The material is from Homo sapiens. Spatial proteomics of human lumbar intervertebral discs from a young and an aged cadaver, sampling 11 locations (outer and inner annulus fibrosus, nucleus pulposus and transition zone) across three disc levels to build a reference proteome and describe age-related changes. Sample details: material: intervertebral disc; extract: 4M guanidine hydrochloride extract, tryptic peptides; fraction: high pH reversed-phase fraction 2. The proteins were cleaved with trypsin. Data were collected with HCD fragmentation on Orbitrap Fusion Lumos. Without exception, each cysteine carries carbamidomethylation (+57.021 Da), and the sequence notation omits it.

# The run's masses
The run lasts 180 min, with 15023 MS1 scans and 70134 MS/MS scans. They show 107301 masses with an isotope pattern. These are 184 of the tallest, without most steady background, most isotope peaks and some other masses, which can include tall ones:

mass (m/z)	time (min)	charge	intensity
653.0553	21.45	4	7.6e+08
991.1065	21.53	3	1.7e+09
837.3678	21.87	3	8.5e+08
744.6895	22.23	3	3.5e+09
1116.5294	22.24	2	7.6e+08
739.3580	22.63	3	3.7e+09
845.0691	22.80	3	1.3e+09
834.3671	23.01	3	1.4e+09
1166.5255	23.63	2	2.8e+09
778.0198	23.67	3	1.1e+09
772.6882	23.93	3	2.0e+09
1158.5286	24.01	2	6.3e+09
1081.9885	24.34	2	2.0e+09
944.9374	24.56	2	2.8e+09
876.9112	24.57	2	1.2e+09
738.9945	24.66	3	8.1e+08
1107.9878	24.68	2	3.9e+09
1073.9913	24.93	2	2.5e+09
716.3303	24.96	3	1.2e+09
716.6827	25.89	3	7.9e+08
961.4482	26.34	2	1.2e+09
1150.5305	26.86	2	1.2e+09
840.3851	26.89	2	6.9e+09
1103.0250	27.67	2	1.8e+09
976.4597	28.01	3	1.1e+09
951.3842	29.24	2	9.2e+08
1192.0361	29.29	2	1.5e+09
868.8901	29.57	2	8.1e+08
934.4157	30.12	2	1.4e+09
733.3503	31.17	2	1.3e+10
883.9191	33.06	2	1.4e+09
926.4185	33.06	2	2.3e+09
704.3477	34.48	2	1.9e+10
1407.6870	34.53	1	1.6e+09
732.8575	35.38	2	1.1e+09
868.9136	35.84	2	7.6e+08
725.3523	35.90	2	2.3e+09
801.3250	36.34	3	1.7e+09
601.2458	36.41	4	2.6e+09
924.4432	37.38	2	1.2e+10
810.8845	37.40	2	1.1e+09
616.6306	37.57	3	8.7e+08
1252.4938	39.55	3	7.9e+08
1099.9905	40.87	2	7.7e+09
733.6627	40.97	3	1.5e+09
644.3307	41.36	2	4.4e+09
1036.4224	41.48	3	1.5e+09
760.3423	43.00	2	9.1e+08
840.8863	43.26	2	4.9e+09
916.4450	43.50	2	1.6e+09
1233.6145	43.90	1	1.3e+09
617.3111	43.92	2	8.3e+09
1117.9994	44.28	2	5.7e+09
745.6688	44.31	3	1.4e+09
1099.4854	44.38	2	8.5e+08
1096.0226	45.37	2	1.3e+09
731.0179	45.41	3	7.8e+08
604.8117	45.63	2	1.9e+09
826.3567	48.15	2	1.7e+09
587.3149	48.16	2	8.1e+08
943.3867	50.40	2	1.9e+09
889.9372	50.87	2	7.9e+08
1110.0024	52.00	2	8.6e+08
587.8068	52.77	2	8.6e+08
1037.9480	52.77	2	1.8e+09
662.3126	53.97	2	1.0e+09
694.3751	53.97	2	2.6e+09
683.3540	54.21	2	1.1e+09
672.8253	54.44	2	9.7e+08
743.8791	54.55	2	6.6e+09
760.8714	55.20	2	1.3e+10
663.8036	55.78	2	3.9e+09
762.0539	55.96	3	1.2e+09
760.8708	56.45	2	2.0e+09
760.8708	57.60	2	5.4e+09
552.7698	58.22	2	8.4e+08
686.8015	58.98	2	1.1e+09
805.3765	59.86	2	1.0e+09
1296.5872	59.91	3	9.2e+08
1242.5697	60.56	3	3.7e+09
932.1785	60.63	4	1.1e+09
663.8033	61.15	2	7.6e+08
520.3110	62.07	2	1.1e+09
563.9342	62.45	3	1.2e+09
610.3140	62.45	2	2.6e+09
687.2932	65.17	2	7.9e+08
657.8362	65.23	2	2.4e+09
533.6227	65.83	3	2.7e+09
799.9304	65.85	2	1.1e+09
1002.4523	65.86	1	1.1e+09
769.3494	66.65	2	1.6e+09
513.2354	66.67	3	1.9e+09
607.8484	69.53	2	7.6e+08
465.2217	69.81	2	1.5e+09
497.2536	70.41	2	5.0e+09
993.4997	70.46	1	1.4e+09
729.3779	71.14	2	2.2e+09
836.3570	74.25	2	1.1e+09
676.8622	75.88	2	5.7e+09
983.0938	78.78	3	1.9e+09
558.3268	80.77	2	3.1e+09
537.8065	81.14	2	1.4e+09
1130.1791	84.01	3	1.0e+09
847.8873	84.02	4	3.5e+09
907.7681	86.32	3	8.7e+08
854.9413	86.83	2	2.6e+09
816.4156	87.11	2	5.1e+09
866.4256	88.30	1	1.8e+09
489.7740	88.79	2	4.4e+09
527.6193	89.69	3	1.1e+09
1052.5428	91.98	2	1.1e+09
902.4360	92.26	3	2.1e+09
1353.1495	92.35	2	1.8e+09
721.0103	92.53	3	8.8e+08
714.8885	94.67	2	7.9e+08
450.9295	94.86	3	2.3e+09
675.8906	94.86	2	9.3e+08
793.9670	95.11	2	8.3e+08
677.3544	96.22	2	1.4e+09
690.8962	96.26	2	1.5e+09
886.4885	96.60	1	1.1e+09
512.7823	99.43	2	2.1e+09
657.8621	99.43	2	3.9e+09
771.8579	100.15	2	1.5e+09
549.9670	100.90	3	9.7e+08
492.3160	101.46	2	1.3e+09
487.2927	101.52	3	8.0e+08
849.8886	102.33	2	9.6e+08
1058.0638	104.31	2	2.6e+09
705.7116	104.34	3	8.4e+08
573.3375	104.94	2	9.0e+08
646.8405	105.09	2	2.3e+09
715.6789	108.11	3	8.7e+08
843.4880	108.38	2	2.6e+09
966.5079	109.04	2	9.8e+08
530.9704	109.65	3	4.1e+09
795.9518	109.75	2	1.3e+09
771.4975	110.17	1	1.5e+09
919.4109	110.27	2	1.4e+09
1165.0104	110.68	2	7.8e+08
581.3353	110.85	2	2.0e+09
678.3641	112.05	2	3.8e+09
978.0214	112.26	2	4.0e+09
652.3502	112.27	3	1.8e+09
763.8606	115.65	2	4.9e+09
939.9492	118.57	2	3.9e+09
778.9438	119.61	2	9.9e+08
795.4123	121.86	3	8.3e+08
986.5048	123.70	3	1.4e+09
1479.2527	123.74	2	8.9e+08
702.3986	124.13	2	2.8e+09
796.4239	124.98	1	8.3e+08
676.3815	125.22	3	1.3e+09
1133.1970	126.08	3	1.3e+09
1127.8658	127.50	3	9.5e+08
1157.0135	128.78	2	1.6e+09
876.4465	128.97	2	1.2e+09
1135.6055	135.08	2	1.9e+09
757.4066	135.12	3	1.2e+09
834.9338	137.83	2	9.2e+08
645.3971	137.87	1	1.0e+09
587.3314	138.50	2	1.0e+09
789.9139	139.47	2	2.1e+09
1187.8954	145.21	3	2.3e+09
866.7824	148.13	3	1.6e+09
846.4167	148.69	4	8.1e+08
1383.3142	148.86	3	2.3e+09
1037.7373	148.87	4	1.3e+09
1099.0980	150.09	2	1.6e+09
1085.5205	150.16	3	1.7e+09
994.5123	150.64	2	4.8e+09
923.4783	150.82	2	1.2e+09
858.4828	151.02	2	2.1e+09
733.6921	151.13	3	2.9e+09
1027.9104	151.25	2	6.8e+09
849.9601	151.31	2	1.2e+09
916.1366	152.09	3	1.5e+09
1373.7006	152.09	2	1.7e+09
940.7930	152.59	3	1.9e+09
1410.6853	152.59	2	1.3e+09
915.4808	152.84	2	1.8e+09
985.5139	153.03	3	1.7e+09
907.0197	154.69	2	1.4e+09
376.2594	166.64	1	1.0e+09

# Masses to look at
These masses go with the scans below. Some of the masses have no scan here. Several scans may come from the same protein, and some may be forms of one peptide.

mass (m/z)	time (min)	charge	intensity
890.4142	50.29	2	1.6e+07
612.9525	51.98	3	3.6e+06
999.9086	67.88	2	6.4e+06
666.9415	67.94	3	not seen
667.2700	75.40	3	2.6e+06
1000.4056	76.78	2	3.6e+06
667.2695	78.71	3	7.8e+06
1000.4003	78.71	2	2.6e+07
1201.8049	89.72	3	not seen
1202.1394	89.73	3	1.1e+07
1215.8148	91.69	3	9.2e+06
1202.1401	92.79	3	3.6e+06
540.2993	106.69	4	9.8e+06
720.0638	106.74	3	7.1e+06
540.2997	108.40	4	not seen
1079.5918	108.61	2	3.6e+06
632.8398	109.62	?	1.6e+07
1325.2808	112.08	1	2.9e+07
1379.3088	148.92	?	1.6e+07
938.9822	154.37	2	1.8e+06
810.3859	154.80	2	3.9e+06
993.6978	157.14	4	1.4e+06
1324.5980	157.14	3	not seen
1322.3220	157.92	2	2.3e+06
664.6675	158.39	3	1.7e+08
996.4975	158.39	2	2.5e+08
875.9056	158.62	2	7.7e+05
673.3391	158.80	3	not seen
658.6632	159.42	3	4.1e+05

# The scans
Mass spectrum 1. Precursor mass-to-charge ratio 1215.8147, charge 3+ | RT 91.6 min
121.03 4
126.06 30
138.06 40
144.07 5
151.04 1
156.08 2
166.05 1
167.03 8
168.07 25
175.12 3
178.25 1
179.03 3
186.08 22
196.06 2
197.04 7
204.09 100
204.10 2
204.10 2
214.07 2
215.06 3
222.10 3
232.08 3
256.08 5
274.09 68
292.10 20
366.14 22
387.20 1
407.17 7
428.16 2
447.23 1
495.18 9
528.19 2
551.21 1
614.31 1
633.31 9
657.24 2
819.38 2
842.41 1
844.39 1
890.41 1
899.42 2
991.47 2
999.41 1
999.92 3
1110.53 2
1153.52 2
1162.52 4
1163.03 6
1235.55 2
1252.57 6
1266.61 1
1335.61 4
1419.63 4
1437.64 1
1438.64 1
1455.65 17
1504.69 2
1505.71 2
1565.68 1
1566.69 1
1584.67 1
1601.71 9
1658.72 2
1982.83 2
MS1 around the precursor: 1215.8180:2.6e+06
Call: N(+2391.86)FTAADWGQSR picked at isotope +1 (confidence 90%)
Peak annotations:
mz,ion
138.06,ox HexNAc fragment
144.07,ox HexNAc fragment
168.07,ox HexNAc-2H2O
175.12,y1
186.08,ox HexNAc-H2O
204.09,ox HexNAc
274.09,ox NeuAc-H2O
292.10,ox NeuAc
366.14,ox HexHexNAc
447.23,y4
528.19,ox Hex2HexNAc
633.31,y5
657.24,ox HexHexNAcNeuAc
819.38,y7
890.41,y8
991.47,y9
1252.57,Y0
1455.65,Y1
1601.71,Y1+Fuc
1658.72,Y2
1982.83,Y4

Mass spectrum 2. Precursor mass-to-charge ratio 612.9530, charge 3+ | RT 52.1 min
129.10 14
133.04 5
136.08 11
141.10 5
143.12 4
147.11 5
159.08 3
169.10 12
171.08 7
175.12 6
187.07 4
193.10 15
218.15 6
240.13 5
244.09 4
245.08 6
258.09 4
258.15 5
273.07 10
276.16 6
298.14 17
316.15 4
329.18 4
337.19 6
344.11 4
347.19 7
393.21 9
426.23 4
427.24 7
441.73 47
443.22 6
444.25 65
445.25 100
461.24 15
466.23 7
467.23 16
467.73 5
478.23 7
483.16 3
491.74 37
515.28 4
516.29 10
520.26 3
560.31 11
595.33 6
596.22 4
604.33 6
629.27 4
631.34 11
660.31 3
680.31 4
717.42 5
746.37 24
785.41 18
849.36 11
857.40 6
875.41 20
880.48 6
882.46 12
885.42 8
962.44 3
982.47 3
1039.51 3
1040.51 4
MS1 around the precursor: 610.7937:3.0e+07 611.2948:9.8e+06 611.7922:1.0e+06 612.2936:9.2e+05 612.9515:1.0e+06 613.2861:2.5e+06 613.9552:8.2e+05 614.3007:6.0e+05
Call: GYKEPCGGLEDAVNEAK (confidence 99%)
Peak annotations:
mz,ion
129.10,y1-18
133.04,imm(C(cam))
136.08,imm(Y)
147.11,y1
193.10,a2
218.15,y2
329.18,y3-18
347.19,y3
461.24,y4
478.23,b4
560.31,y5
631.34,y6
680.31,y13^2
746.37,y7
849.36,b8
857.40,y8-18
875.41,y8
962.44,b9

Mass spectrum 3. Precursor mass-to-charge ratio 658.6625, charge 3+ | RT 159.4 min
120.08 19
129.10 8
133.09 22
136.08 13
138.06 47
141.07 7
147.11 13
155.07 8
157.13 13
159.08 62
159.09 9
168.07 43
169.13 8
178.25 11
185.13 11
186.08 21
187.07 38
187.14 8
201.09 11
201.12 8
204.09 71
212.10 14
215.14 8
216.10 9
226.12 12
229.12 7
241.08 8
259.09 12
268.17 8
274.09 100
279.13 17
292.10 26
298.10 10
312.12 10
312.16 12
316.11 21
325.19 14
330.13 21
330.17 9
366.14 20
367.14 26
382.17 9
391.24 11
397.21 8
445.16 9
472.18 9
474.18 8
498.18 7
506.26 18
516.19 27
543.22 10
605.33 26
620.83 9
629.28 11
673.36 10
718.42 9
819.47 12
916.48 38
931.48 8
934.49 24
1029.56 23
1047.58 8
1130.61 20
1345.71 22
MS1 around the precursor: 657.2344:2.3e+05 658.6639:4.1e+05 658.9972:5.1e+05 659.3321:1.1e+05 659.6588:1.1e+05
Call: unidentified

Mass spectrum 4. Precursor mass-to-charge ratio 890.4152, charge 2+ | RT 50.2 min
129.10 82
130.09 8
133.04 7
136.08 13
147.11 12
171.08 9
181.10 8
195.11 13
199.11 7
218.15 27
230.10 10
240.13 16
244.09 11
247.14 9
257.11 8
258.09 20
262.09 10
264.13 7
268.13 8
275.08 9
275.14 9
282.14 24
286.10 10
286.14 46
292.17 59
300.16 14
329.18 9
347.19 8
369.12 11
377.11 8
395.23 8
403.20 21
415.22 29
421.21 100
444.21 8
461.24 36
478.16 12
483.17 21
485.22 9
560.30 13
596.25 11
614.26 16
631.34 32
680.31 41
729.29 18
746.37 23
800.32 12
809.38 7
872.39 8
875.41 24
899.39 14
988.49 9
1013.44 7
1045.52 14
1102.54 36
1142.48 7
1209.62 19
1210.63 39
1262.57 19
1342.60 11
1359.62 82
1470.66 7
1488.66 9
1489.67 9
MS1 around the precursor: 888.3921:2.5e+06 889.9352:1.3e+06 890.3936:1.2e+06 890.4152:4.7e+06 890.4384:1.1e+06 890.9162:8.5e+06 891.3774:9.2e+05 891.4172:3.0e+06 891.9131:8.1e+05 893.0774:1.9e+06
Relative to scan 2, this peptide measures about 57.02 Da lighter. Recurring here: scan 2's y2, y3, y4, y5, y6, y7, y8 and y13^2. Shifted by that mass: that scan's b4 to 421.21 (b3 here).
Call: YKEPCGGLEDAVNEAK (confidence 99%)
Peak annotations:
mz,ion
129.10,y1-18
130.09,y1-17
133.04,imm(C(cam))
136.08,imm(Y)
147.11,y1
218.15,y2
230.10,int(PC-28)
244.09,int(NE)
258.09,int(PC)
275.08,int(CGG)
275.14,b2-17
282.14,int(GLE-18)
286.14,int(DAV)
292.17,b2
300.16,int(GLE)
329.18,y3-18
347.19,y3
403.20,b3-18
421.21,b3
444.21,y4-17
461.24,y4
485.22,int(PCGGL)
560.30,y5
614.26,int(PCGGLE)
631.34,y6
680.31,y13^2
746.37,y7
875.41,y8
988.49,y9
1045.52,y10
1102.54,y11
1262.57,y12
1342.60,y13-17
1359.62,y13
1470.66,y14-18
1488.66,y14
1489.67,y14 M+1

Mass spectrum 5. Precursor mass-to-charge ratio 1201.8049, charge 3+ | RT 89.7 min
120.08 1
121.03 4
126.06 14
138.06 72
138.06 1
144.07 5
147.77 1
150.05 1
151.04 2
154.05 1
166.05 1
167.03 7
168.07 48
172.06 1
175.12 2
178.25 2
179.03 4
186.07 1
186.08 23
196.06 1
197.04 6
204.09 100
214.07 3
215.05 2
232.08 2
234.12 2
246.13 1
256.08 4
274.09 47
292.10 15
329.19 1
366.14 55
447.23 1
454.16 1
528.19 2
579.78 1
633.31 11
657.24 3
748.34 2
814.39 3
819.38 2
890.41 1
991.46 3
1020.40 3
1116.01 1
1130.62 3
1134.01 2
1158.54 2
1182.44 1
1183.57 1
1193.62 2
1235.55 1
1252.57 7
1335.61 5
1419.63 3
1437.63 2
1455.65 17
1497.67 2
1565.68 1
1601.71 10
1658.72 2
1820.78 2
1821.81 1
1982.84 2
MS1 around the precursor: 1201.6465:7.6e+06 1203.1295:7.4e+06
Call: N(+2350.83)FTAADWGQSR (confidence 90%)
Peak annotations:
mz,ion
120.08,imm(F)
138.06,ox HexNAc fragment
144.07,ox HexNAc fragment
168.07,ox HexNAc-2H2O
175.12,y1
186.08,ox HexNAc-H2O
204.09,ox HexNAc
234.12,a2
274.09,ox NeuAc-H2O
292.10,ox NeuAc
366.14,ox HexHexNAc
447.23,y4
528.19,ox Hex2HexNAc
633.31,y5
657.24,ox HexHexNAcNeuAc
748.34,y6
819.38,y7
890.41,y8
991.46,y9
1252.57,Y0
1455.65,Y1
1601.71,Y1+Fuc
1658.72,Y2
1820.78,Y3
1982.84,Y4

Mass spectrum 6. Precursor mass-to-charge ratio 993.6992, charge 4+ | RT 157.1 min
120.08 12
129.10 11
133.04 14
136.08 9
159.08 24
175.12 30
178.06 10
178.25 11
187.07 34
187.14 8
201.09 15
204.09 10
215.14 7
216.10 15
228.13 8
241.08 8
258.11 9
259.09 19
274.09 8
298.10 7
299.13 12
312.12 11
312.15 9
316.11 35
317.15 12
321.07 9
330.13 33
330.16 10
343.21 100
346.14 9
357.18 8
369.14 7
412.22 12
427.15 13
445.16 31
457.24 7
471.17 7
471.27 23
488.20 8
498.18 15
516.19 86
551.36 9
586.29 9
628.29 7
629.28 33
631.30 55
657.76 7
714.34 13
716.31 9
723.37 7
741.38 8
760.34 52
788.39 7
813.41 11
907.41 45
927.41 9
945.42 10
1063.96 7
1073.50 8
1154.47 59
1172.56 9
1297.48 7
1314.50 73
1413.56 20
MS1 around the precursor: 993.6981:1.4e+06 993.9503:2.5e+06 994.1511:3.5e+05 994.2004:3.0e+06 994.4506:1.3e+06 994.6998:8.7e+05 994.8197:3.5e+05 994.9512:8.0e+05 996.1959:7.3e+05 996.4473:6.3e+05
Call: DAEEAISQTIDTIVDMIKN(+0.98)NVEQVCCSFECQPAR (confidence 40%); DAEEAISQTIDTIVDMIKNN(+0.98)VEQVCCSFECQPAR (confidence 40%); DAEEAISQTIDTIVDMIKNNVEQ(+0.98)VCCSFECQPAR (confidence 10%)
These differ only in where the modification sits.
Peak annotations (top candidate):
mz,ion
120.08,imm(F)
133.04,imm(C(cam))
159.08,a2
175.12,y1
187.07,b2
187.14,int(TI-28)
201.09,int(AE)
215.14,int(TI)
216.10,int(SQ)
228.13,int(QV)
241.08,int(EE-18)
258.11,int(EQ)
259.09,int(EE)
298.10,b3-18
299.13,int(SQT-18)
312.12,int(AEE-18)
312.15,int(TID-18)
316.11,b3
317.15,int(SQT)
321.07,int(CC)
330.13,int(AEE)
330.16,int(TID)
343.21,y3
346.14,int(VDM)
357.18,int(VEQ)
427.15,b4-18
445.16,b4
457.24,int(KN(+0.98)NV)
471.27,y4
488.20,a5
498.18,b5-18
516.19,b5
629.28,b6
631.30,y5
657.76,y10^2
716.31,b7
760.34,y6
907.41,y7
927.41,b9-18
945.42,b9
1063.96,y17^2
1154.47,y9
1297.48,y10-17
1314.50,y10
1413.56,y11

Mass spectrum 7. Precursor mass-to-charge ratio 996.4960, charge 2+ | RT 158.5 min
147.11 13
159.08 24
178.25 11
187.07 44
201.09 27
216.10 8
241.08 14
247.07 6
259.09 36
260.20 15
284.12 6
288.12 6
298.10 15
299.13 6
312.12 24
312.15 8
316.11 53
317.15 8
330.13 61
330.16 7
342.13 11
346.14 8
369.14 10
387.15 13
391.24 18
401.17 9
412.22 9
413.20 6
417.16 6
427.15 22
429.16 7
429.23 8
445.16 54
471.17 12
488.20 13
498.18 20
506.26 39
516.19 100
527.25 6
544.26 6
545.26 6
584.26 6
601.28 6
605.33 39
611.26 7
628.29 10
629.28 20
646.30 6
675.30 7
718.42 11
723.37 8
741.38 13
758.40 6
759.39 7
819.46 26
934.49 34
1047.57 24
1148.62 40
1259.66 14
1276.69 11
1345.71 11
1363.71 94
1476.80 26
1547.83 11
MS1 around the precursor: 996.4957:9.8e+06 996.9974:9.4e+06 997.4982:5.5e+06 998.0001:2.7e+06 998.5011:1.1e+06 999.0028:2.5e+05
Call: DAEEAISQTIDTIVDMIK (confidence 99%)
Peak annotations:
mz,ion
147.11,y1
159.08,a2
187.07,b2
201.09,int(AE)
216.10,int(SQ)
241.08,int(EE-18)
247.07,int(DM)
259.09,int(EE)
260.20,y2
288.12,a3
298.10,b3-18
299.13,int(SQT-18)
312.12,int(AEE-18)
316.11,b3
317.15,int(SQT)
330.13,int(AEE)
346.14,int(VDM)
391.24,y3
401.17,int(AEEA)
417.16,a4
427.15,b4-18
429.23,int(DTIV)
445.16,b4
488.20,a5
498.18,b5-18
506.26,y4
516.19,b5
601.28,a6
605.33,y5
611.26,b6-18
629.28,b6
718.42,y6
819.46,y7
934.49,y8
1047.57,y9
1148.62,y10
1259.66,y11-17
1276.69,y11
1345.71,y12-18
1363.71,y12
1476.80,y13
1547.83,y14

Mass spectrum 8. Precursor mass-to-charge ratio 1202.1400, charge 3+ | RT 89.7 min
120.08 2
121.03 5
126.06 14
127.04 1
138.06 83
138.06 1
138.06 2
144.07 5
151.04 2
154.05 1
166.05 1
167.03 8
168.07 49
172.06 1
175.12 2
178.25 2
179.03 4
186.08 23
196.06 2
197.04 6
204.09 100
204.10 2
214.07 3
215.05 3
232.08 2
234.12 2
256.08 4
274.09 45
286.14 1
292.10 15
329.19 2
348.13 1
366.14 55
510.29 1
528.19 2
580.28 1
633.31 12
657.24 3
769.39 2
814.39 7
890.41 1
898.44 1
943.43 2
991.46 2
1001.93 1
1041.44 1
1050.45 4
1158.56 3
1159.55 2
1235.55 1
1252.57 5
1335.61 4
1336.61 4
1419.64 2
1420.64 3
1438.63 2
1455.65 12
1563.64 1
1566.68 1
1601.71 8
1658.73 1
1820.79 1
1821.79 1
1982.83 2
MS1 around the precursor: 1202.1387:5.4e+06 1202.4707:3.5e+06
Call: N(+2350.83)FTAADWGQSR picked at isotope +1 (confidence 90%)
Peak annotations:
mz,ion
120.08,imm(F)
138.06,ox HexNAc fragment
144.07,ox HexNAc fragment
168.07,ox HexNAc-2H2O
175.12,y1
186.08,ox HexNAc-H2O
204.09,ox HexNAc
234.12,a2
274.09,ox NeuAc-H2O
292.10,ox NeuAc
366.14,ox HexHexNAc
528.19,ox Hex2HexNAc
633.31,y5
657.24,ox HexHexNAcNeuAc
890.41,y8
991.46,y9
1252.57,Y0
1455.65,Y1
1601.71,Y1+Fuc
1658.73,Y2
1820.79,Y3
1821.79,Y3 M+1
1982.83,Y4

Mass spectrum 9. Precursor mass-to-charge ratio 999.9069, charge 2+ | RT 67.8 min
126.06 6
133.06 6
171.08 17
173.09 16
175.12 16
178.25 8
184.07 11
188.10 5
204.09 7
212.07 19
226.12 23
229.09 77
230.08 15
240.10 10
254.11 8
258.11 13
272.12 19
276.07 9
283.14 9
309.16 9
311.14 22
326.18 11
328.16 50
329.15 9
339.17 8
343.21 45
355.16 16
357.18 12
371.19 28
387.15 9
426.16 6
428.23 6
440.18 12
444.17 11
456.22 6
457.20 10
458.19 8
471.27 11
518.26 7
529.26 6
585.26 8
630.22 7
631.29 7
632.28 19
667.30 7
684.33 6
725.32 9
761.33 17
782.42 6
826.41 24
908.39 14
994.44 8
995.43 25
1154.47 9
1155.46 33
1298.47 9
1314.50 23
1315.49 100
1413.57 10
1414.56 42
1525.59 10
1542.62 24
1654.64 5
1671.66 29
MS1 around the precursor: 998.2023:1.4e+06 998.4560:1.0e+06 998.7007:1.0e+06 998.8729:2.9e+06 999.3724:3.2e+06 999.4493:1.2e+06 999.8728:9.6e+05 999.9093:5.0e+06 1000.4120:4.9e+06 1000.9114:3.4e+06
Call: NNVEQVCCSFECQ(+0.98)PAR (confidence 95%)
Peak annotations:
mz,ion
175.12,y1
212.07,b2-17
229.09,b2
240.10,int(EQ-18)
258.11,int(EQ)
311.14,b3-17
326.18,y3-17
328.16,b3
339.17,int(VEQ-18)
343.21,y3
357.18,int(VEQ)
440.18,b4-17
457.20,b4
585.26,b5
632.28,y5
667.30,b6-17
684.33,b6
761.33,y6
908.39,y7
995.43,y8
1155.46,y9
1298.47,y10-17
1315.49,y10
1414.56,y11
1525.59,y12-17
1542.62,y12
1654.64,y13-17
1671.66,y13

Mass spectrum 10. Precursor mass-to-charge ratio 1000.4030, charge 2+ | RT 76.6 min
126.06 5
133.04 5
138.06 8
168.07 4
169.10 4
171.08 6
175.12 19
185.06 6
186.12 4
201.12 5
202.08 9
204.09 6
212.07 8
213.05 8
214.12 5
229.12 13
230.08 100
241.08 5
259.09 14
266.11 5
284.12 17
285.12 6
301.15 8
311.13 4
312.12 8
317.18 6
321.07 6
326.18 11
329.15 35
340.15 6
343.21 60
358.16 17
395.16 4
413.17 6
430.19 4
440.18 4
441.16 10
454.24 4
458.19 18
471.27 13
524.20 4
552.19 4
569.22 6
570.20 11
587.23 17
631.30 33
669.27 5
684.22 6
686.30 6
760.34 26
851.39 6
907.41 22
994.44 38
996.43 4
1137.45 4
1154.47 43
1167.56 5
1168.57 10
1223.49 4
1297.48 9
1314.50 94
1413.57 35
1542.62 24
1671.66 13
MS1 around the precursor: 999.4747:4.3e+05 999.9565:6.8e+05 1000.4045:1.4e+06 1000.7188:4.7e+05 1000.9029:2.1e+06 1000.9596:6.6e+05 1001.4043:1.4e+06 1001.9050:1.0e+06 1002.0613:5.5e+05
Against scan 9, this peptide measures about 0.99 Da heavier. The peaks in common include that scan's y1, y3, y12 and y13. Moved by the same mass: scan 9's b3 to 329.15, b4 to 458.19.
Call: NN(+0.98)VEQ(+0.98)VCCSFECQPAR (confidence 85%); N(+0.98)NVEQ(+0.98)VCCSFECQPAR (confidence 15%)
These differ only in where the modification sits.
Peak annotations (top candidate):
mz,ion
133.04,imm(C(cam))
169.10,int(PA)
175.12,y1
201.12,int(VE-28)
202.08,a2
212.07,b2-18
213.05,b2-17
229.12,int(VE)
230.08,b2
241.08,int(EQ(+0.98)-18)
259.09,int(EQ(+0.98))
301.15,a3
311.13,b3-18
312.12,b3-17
321.07,int(CC)
326.18,y3-17
329.15,b3
340.15,int(VEQ(+0.98)-18)
343.21,y3
358.16,int(VEQ(+0.98))
430.19,a4
440.18,b4-18
441.16,b4-17
454.24,y4-17
458.19,b4
471.27,y4
569.22,b5-18
570.20,b5-17
587.23,b5
631.30,y5
669.27,b6-17
686.30,b6
760.34,y6
907.41,y7
994.44,y8
1137.45,y9-17
1154.47,y9
1297.48,y10-17
1314.50,y10
1413.57,y11
1542.62,y12
1671.66,y13

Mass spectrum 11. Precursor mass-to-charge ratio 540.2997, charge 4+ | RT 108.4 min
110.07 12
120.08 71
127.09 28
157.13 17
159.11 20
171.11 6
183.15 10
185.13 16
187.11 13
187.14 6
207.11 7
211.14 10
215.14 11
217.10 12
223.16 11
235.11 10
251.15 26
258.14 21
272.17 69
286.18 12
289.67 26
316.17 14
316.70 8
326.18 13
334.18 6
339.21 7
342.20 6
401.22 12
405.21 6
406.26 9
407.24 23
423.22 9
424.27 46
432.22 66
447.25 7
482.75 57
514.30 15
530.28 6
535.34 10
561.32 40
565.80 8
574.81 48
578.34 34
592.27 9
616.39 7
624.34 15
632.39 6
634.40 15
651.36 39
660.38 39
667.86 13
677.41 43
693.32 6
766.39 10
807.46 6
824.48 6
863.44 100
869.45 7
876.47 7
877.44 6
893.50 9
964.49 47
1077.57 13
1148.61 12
Call: HLGVK(+43.01)VFSVAITPDHLEPR (confidence 90%)
Peak annotations:
mz,ion
110.07,imm(H)
120.08,imm(F)
157.13,int(AI-28)
159.11,int(SV-28)
171.11,int(LG)
185.13,int(AI)
187.11,int(SV)
187.14,int(IT-28)
207.11,int(FS-28)
215.14,int(IT)
217.10,int(FS-18)
223.16,a2
235.11,int(FS)
251.15,b2
258.14,int(SVA)
272.17,y2
286.18,int(AIT)
289.67,b5^2
316.17,int(VFS-18)
326.18,y5^2
334.18,int(VFS)
339.21,b6^2
401.22,y3
405.21,int(FSVA)
407.24,b4
423.22,y7-18^2
432.22,y7^2
447.25,b8-18^2
482.75,y8^2
514.30,y4
530.28,y9-18^2
561.32,b5-17
565.80,y10-18^2
574.81,y10^2
578.34,b5
592.27,int(PDHLE)
624.34,y11^2
651.36,y5
660.38,b6-17
667.86,y12^2
677.41,b6
766.39,y6
807.46,b7-17
824.48,b7
863.44,y7
876.47,y15^2
893.50,b8-18
964.49,y8
1077.57,y9
1148.61,y10

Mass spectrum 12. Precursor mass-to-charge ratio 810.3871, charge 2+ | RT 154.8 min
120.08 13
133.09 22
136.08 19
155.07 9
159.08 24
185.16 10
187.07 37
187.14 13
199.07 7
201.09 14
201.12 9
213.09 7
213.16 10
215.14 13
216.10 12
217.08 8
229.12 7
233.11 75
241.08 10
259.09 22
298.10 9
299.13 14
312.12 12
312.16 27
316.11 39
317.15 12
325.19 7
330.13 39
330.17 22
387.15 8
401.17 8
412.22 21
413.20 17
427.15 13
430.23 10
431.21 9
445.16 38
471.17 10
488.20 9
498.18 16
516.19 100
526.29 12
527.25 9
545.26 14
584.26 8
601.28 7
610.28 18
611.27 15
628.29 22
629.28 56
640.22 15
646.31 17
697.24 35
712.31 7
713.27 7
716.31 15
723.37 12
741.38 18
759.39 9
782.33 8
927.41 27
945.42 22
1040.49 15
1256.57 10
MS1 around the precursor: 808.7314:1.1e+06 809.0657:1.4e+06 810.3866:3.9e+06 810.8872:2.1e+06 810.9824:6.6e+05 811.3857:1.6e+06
Against scan 7, the neutral mass is about 372.22 Da lighter. The peaks in common include that scan's b2, b3, b4, b5 and b6. Moved by the same mass: that scan's y5 to 233.11 (y2 here).
Call: DAEEAISQTIDTIVD (confidence 99%)
Peak annotations:
mz,ion
159.08,a2
185.16,int(IV-28)
187.07,b2
187.14,int(TI-28)
199.07,int(DT-18)
201.09,int(AE)
201.12,int(IS)
213.16,int(IV)
215.14,int(TI)
216.10,int(SQ)
217.08,int(DT)
229.12,int(ID)
233.11,y2
241.08,int(EE-18)
259.09,int(EE)
298.10,b3-18
299.13,int(SQT-18)
312.12,int(AEE-18)
312.16,int(TID-18)
316.11,b3
317.15,int(SQT)
330.13,int(AEE)
330.17,int(TID)
401.17,int(AEEA)
427.15,b4-18
430.23,int(ISQT)
431.21,int(TIDT)
445.16,b4
488.20,a5
498.18,b5-18
516.19,b5
601.28,a6
611.27,b6-18
629.28,b6
716.31,b7
927.41,b9-18
945.42,b9
1040.49,b10-18
1256.57,b12-18

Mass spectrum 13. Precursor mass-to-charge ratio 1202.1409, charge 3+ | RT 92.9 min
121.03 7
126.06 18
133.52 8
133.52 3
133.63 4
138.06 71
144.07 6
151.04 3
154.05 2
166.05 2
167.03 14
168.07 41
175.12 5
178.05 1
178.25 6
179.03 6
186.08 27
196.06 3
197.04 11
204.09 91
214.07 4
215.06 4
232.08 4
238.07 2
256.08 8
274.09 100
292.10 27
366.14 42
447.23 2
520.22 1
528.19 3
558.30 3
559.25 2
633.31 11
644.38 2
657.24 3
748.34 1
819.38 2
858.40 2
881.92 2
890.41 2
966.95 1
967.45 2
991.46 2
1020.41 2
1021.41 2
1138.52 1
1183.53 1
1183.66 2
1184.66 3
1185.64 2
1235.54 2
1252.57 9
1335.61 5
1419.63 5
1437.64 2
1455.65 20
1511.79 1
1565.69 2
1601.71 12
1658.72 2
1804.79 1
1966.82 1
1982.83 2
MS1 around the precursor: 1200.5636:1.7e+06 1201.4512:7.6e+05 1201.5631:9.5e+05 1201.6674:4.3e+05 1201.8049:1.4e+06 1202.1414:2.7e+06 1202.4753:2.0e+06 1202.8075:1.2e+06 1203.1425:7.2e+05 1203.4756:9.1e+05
Call: N(+2350.83)FTAADWGQSR picked at isotope +1 (confidence 90%)
Peak annotations:
mz,ion
138.06,ox HexNAc fragment
144.07,ox HexNAc fragment
168.07,ox HexNAc-2H2O
175.12,y1
186.08,ox HexNAc-H2O
204.09,ox HexNAc
274.09,ox NeuAc-H2O
292.10,ox NeuAc
366.14,ox HexHexNAc
447.23,y4
528.19,ox Hex2HexNAc
633.31,y5
657.24,ox HexHexNAcNeuAc
748.34,y6
819.38,y7
890.41,y8
991.46,y9
1138.52,y10
1252.57,Y0
1455.65,Y1
1601.71,Y1+Fuc
1658.72,Y2
1804.79,Y2+Fuc
1982.83,Y4

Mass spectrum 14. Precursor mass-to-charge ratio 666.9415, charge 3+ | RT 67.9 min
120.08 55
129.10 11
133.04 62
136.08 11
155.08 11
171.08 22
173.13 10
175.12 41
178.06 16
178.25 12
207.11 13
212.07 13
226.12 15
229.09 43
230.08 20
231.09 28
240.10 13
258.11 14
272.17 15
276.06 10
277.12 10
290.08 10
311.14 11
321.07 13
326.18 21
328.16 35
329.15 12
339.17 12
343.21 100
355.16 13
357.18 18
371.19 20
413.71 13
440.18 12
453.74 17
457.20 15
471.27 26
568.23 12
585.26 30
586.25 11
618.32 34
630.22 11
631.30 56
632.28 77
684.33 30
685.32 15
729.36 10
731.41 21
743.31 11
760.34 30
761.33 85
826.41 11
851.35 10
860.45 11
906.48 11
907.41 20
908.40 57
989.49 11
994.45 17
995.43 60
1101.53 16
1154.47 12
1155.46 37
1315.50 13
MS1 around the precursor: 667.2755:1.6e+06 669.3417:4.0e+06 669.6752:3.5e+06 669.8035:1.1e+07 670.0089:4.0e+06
The same neutral mass as scan 9, at another charge and at about the same time. Recurring here: that scan's y1, y3, y5, y6, y7, y8, y9 and y10.
Call: NNVEQVCCSFECQ(+0.98)PAR (confidence 60%); none of these (confidence 40%)
Peak annotations:
mz,ion
120.08,imm(F)
133.04,imm(C(cam))
175.12,y1
212.07,b2-17
229.09,b2
240.10,int(EQ-18)
258.11,int(EQ)
277.12,int(FE)
290.08,int(EC)
311.14,b3-17
321.07,int(CC)
326.18,y3-17
328.16,b3
339.17,int(VEQ-18)
343.21,y3
357.18,int(VEQ)
440.18,b4-17
457.20,b4
568.23,b5-17
585.26,b5
632.28,y5
684.33,b6
743.31,y6-18
761.33,y6
908.40,y7
995.43,y8
1155.46,y9
1315.50,y10

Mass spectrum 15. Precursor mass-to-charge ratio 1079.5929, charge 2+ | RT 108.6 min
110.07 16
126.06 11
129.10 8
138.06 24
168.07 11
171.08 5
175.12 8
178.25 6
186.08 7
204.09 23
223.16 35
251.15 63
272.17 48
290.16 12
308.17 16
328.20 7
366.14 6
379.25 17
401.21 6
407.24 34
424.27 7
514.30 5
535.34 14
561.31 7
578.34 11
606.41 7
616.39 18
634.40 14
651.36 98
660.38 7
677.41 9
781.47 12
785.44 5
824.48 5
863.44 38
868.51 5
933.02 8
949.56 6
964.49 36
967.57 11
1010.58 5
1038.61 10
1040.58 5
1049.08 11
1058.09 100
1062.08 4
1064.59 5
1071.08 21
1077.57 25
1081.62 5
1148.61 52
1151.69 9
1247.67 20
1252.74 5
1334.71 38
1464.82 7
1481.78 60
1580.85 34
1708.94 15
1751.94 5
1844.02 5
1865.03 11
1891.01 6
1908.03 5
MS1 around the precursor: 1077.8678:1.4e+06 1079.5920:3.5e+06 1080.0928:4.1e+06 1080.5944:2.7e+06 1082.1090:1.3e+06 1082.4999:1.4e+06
Same neutral mass as scan 11, at another charge and at about the same time. The peaks in common include scan 11's y2, y3, y4, y5, y7, y8, y9 and y10.
Call: HLGVK(+43.01)VFSVAITPDHLEPR (confidence 90%)
Peak annotations:
mz,ion
110.07,imm(H)
175.12,y1
223.16,a2
251.15,b2
272.17,y2
290.16,b3-18
308.17,b3
328.20,int(GVK(+43.01))
379.25,a4
401.21,y3
407.24,b4
514.30,y4
561.31,b5-17
578.34,b5
651.36,y5
660.38,b6-17
677.41,b6
824.48,b7
863.44,y7
964.49,y8
1010.58,b9
1064.59,b10-17
1071.08,parent-17^2
1077.57,y9
1081.62,b10
1148.61,y10
1247.67,y11
1334.71,y12
1481.78,y13
1580.85,y14
1751.94,y15
1891.01,y17-17
1908.03,y17

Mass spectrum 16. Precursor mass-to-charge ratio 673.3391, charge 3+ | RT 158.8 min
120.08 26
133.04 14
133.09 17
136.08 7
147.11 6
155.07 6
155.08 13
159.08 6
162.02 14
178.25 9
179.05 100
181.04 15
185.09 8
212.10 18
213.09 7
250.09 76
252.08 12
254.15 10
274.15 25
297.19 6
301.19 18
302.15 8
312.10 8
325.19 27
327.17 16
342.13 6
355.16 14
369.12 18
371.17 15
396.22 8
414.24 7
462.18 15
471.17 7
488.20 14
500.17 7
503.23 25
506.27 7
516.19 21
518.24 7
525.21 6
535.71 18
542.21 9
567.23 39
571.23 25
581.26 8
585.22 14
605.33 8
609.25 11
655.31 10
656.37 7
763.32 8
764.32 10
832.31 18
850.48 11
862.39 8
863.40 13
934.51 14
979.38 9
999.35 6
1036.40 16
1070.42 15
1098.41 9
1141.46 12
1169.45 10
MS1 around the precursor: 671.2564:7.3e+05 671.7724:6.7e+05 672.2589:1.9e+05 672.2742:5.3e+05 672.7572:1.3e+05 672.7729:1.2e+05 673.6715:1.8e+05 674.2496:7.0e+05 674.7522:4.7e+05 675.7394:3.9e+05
Call: (+26.02)-DAEEAISQTIDTIVDMIK (confidence 40%); none of these (confidence 60%)
Peak annotations:
mz,ion
147.11,y1
185.09,a2
213.09,b2
342.13,b3
471.17,b4
506.27,y4
542.21,b5
605.33,y5

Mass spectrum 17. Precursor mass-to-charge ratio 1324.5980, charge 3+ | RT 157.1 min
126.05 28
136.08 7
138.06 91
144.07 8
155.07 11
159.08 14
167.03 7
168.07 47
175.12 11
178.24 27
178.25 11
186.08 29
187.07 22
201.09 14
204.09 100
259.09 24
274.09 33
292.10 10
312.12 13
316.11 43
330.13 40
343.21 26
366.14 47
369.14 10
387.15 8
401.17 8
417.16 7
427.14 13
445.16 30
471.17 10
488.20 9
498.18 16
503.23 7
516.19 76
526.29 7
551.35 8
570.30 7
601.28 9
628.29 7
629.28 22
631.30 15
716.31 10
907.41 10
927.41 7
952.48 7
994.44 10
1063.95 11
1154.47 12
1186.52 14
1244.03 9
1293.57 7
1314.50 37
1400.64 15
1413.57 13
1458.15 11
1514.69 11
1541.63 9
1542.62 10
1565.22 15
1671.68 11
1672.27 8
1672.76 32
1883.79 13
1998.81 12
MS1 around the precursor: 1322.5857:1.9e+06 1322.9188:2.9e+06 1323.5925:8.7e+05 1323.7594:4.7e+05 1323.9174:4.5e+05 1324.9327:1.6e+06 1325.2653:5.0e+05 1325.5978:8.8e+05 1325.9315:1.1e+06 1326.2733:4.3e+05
Relative to scan 10, this peptide measures about 1971.98 Da heavier. The peaks in common include scan 10's y1, y3, y5, y7, y8, y9, y10 and y11.
Call: DAEEAISQTIDTIVDMIKN(+0.98)NVEQVCCSFECQPAR (confidence 65%); DAEEAISQTIDTIVDMIKNN(+0.98)VEQVCCSFECQPAR (confidence 15%); DAEEAISQTIDTIVDMIKNNVEQ(+0.98)VCCSFECQPAR (confidence 15%)
These differ only in where the modification sits.
Peak annotations (top candidate):
mz,ion
159.08,a2
175.12,y1
187.07,b2
312.12,int(AEE-18)
316.11,b3
330.13,int(AEE)
343.21,y3
401.17,int(AEEA)
417.16,a4
427.14,b4-18
445.16,b4
488.20,a5
498.18,b5-18
516.19,b5
601.28,a6
629.28,b6
631.30,y5
716.31,b7
907.41,y7
927.41,b9-18
994.44,y8
1063.95,y17^2
1154.47,y9
1314.50,y10
1413.57,y11
1541.63,y12
1542.62,y12 M+1
1672.27,y28^2
1883.79,y15
1998.81,y16

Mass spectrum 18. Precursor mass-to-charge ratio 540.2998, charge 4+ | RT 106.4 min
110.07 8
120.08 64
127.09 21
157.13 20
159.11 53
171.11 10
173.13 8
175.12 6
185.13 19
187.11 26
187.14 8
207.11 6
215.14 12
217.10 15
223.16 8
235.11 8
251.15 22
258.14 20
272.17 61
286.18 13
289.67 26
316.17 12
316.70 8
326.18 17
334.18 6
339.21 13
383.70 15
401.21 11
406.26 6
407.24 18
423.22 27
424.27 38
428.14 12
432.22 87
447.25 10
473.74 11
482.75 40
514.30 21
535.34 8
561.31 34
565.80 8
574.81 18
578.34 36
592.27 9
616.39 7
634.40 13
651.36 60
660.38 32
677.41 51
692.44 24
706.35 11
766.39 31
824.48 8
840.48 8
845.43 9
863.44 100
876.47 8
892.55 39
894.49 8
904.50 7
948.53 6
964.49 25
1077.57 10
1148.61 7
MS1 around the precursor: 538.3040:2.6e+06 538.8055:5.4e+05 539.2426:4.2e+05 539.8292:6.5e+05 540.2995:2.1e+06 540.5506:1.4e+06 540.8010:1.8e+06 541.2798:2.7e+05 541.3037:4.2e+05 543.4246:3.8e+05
The same precursor as scan 11, but 2 min earlier. Recurring here: scan 11's y7, y7^2, y8, y8^2, y9, y10, y10^2 and y15^2.
Call: HLGVK(+43.01)VFSVAITPDHLEPR (confidence 90%)
Peak annotations:
mz,ion
110.07,imm(H)
120.08,imm(F)
157.13,int(AI-28)
159.11,int(SV-28)
171.11,int(LG)
175.12,y1
185.13,int(AI)
187.11,int(SV)
187.14,int(IT-28)
207.11,int(FS-28)
215.14,int(IT)
217.10,int(FS-18)
223.16,a2
235.11,int(FS)
251.15,b2
258.14,int(SVA)
272.17,y2
286.18,int(AIT)
289.67,b5^2
316.17,int(VFS-18)
326.18,y5^2
334.18,int(VFS)
339.21,b6^2
383.70,y6^2
401.21,y3
407.24,b4
423.22,y7-18^2
432.22,y7^2
447.25,b8-18^2
473.74,y8-18^2
482.75,y8^2
514.30,y4
561.31,b5-17
565.80,y10-18^2
574.81,y10^2
578.34,b5
592.27,int(PDHLE)
651.36,y5
660.38,b6-17
677.41,b6
766.39,y6
824.48,b7
845.43,y7-18
863.44,y7
876.47,y15^2
964.49,y8
1077.57,y9
1148.61,y10

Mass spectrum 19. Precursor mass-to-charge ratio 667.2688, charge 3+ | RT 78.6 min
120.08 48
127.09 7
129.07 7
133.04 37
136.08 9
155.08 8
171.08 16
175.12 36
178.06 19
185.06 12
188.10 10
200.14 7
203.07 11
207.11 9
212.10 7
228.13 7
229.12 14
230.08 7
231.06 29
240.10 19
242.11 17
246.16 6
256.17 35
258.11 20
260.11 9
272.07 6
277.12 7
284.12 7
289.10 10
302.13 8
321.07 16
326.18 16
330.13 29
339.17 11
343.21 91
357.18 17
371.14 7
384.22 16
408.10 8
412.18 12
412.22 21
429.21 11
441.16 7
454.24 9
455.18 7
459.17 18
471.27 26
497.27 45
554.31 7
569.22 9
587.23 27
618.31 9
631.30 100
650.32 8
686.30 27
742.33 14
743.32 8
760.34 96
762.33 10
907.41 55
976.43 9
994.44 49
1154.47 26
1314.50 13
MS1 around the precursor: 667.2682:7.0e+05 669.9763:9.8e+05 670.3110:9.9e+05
Same neutral mass as scan 10, in a different charge state, but 2 min later. A modification may sit on another residue here, which would move the fragments between the two sites. Shared peaks include that scan's y3, y4, y5, y6, y7, y8, y9 and y10.
Call: N(+0.98)N(+0.98)VEQVCCSFECQPAR (confidence 99%)
Peak annotations:
mz,ion
120.08,imm(F)
133.04,imm(C(cam))
175.12,y1
200.14,int(QV-28)
203.07,a2
228.13,int(QV)
229.12,int(VE)
231.06,b2
240.10,int(EQ-18)
246.16,y2
258.11,int(EQ)
260.11,int(VC)
277.12,int(FE)
289.10,int(CQ)
302.13,a3
321.07,int(CC)
326.18,y3-17
330.13,b3
339.17,int(VEQ-18)
343.21,y3
357.18,int(VEQ)
408.10,int(CCS)
441.16,b4-18
454.24,y4-17
459.17,b4
471.27,y4
569.22,b5-18
587.23,b5
631.30,y5
686.30,b6
742.33,y6-18
760.34,y6
907.41,y7
976.43,y8-18
994.44,y8
1154.47,y9
1314.50,y10

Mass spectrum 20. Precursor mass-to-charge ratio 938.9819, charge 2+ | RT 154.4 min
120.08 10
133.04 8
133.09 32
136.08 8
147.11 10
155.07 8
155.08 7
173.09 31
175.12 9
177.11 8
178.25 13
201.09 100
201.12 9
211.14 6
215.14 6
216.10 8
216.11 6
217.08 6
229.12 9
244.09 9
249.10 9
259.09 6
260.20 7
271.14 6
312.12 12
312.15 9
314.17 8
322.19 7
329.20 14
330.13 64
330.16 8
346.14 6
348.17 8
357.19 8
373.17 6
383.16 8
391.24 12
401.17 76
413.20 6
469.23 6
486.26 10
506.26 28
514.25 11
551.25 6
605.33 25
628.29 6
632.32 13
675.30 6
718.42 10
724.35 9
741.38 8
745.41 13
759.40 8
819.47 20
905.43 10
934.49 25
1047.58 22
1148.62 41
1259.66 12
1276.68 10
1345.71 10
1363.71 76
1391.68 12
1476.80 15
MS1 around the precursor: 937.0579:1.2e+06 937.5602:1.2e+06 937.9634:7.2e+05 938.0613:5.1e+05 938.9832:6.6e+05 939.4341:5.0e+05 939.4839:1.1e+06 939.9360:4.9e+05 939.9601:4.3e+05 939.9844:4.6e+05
Against scan 7, the neutral mass is about 115.03 Da lighter. Recurring here: that scan's y6, y7, y8, y9, y10, y11, y12 and y13. Moved by the same mass: scan 7's b3 to 201.09 (b2 here), b4 to 330.13 (b3 here), b5 to 401.17 (b4 here), b6 to 514.25 (b5 here).
Call: AEEAISQTIDTIVDMIK (confidence 99%)
Peak annotations:
mz,ion
147.11,y1
173.09,a2
201.09,b2
201.12,int(IS)
215.14,int(TI)
216.10,int(SQ)
217.08,int(DT)
229.12,int(ID)
259.09,int(EE)
260.20,y2
312.12,b3-18
314.17,int(EAI)
330.13,b3
346.14,int(VDM)
373.17,a4
383.16,b4-18
391.24,y3
401.17,b4
486.26,a5
506.26,y4
514.25,b5
605.33,y5
718.42,y6
819.47,y7
934.49,y8
1047.58,y9
1148.62,y10
1259.66,y11-17
1276.68,y11
1345.71,y12-18
1363.71,y12
1476.80,y13

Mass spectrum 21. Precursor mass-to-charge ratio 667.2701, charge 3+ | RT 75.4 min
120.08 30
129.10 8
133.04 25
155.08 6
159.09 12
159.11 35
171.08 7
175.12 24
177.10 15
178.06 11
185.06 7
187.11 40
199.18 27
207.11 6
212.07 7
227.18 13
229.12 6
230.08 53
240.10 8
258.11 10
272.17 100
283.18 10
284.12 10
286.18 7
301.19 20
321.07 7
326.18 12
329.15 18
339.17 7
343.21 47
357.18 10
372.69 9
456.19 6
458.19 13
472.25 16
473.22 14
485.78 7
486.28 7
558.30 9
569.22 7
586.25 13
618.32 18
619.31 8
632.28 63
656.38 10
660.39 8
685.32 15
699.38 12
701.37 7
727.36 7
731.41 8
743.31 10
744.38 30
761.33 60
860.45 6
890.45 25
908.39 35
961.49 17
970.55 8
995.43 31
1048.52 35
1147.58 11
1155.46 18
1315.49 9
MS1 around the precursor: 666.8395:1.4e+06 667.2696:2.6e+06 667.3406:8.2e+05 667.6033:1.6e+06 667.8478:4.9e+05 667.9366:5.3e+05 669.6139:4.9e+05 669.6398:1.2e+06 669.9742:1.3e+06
Same neutral mass as scan 10, in a different charge state. A modification may sit on another residue here, which would move the fragments between the two sites. Shared peaks include that scan's b2, b3, b4, y1 and y3.
Call: NN(+0.98)VEQVCCSFECQ(+0.98)PAR (confidence 55%); N(+0.98)NVEQVCCSFECQ(+0.98)PAR (confidence 40%)
These differ only in where the modification sits.
Peak annotations (top candidate):
mz,ion
120.08,imm(F)
133.04,imm(C(cam))
175.12,y1
212.07,b2-18
229.12,int(VE)
230.08,b2
240.10,int(EQ-18)
258.11,int(EQ)
321.07,int(CC)
326.18,y3-17
329.15,b3
339.17,int(VEQ-18)
343.21,y3
357.18,int(VEQ)
458.19,b4
472.25,y4
569.22,b5-17
586.25,b5
632.28,y5
685.32,b6
743.31,y6-18
761.33,y6
908.39,y7
995.43,y8
1155.46,y9
1315.49,y10

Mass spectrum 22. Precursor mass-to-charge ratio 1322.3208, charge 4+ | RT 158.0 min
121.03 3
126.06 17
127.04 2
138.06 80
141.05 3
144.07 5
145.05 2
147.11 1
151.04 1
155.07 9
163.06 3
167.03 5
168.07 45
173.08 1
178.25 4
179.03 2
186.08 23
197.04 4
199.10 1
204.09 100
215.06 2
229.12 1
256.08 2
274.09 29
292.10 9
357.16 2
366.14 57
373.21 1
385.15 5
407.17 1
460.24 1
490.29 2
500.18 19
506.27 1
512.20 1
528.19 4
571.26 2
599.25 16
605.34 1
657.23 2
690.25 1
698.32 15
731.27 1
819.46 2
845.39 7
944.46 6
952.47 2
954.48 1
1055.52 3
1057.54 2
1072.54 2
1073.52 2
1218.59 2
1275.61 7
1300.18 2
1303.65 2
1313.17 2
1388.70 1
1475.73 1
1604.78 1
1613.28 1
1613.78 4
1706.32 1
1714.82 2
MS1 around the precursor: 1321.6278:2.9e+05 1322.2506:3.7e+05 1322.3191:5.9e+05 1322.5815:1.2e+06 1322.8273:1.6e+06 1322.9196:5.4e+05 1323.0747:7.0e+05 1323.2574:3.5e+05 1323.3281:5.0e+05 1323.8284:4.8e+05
Call: unassigned

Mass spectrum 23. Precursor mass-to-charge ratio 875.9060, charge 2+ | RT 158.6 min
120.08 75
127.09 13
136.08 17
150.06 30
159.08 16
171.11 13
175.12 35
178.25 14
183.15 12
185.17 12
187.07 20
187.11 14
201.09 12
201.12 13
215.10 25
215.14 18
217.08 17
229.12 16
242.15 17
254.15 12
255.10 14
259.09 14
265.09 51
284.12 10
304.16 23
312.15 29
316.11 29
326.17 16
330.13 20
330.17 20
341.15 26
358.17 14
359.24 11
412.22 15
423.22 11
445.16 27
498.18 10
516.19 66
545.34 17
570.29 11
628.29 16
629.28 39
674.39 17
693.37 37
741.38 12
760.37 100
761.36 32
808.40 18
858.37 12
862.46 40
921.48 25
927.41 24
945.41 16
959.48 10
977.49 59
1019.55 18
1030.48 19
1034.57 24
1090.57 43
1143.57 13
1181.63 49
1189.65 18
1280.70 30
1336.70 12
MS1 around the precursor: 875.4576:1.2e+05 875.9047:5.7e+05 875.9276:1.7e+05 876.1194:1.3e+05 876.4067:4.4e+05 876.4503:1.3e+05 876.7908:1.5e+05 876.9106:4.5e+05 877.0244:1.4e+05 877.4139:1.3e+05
Relative to scan 12, this peptide measures about 131.04 Da heavier. Shared peaks include scan 12's b2, b3, b4, b5, b6 and b9.
Call: DAEEAISQTIDTIVDM (confidence 99%)
Peak annotations:
mz,ion
150.06,y1
159.08,a2
187.07,b2
265.09,y2
312.15,int(TID-18)
316.11,b3
330.13,int(AEE)
330.17,int(TID)
445.16,b4
498.18,b5-18
516.19,b5
629.28,b6
927.41,b9-18
945.41,b9

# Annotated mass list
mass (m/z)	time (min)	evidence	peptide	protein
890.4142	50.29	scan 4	YKEPCGGLEDAVNEAK	COL6A1
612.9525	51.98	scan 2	GYKEPCGGLEDAVNEAK	COL6A1
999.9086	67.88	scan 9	NNVEQVCCSFECQ(+0.98)PAR	COL6A1
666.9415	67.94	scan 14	NNVEQVCCSFECQ(+0.98)PAR (uncertain)	COL6A1, if the peptide is right
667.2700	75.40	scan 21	NN(+0.98)VEQVCCSFECQ(+0.98)PAR (site uncertain)	COL6A1
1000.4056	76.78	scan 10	NN(+0.98)VEQ(+0.98)VCCSFECQPAR (site uncertain)	COL6A1
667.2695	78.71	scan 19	N(+0.98)N(+0.98)VEQVCCSFECQPAR	COL6A1
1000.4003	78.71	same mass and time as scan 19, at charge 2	N(+0.98)N(+0.98)VEQVCCSFECQPAR	COL6A1
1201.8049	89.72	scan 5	N(+2350.83)FTAADWGQSR	COL6A1
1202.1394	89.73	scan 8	N(+2350.83)FTAADWGQSR picked at isotope +1	COL6A1
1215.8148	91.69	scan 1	N(+2391.86)FTAADWGQSR picked at isotope +1	COL6A1
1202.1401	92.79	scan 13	N(+2350.83)FTAADWGQSR picked at isotope +1	COL6A1
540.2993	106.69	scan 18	HLGVK(+43.01)VFSVAITPDHLEPR	COL6A1
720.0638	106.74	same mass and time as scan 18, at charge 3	HLGVK(+43.01)VFSVAITPDHLEPR	COL6A1
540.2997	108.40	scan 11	HLGVK(+43.01)VFSVAITPDHLEPR	COL6A1
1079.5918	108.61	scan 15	HLGVK(+43.01)VFSVAITPDHLEPR	COL6A1
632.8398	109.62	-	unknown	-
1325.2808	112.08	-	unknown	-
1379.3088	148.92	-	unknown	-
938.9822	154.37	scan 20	AEEAISQTIDTIVDMIK	COL6A1
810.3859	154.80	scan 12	DAEEAISQTIDTIVD	COL6A1
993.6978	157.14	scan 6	DAEEAISQTIDTIVDMIKN(+0.98)NVEQVCCSFECQPAR (site uncertain)	COL6A1
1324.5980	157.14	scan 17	DAEEAISQTIDTIVDMIKN(+0.98)NVEQVCCSFECQPAR (site uncertain)	COL6A1
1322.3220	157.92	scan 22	unknown	-
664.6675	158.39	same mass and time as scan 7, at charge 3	DAEEAISQTIDTIVDMIK	COL6A1
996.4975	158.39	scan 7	DAEEAISQTIDTIVDMIK	COL6A1
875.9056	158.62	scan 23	DAEEAISQTIDTIVDM	COL6A1
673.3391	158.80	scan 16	(+26.02)-DAEEAISQTIDTIVDMIK (only a guess)	COL6A1, if the peptide is right
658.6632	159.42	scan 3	unknown	-

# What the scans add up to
- Scans 1, 2, 4, 5, 6, 7, 8, 9, 10, 11, 12, 13, 15, 17, 18, 19, 20, 21 and 23: 10 peptides of Collagen alpha-1(VI) chain (COL6A1, P12109). These scans cover residues 164-199 and 212-256 of its 1028 residues. Scans 14 and 16 may belong here too.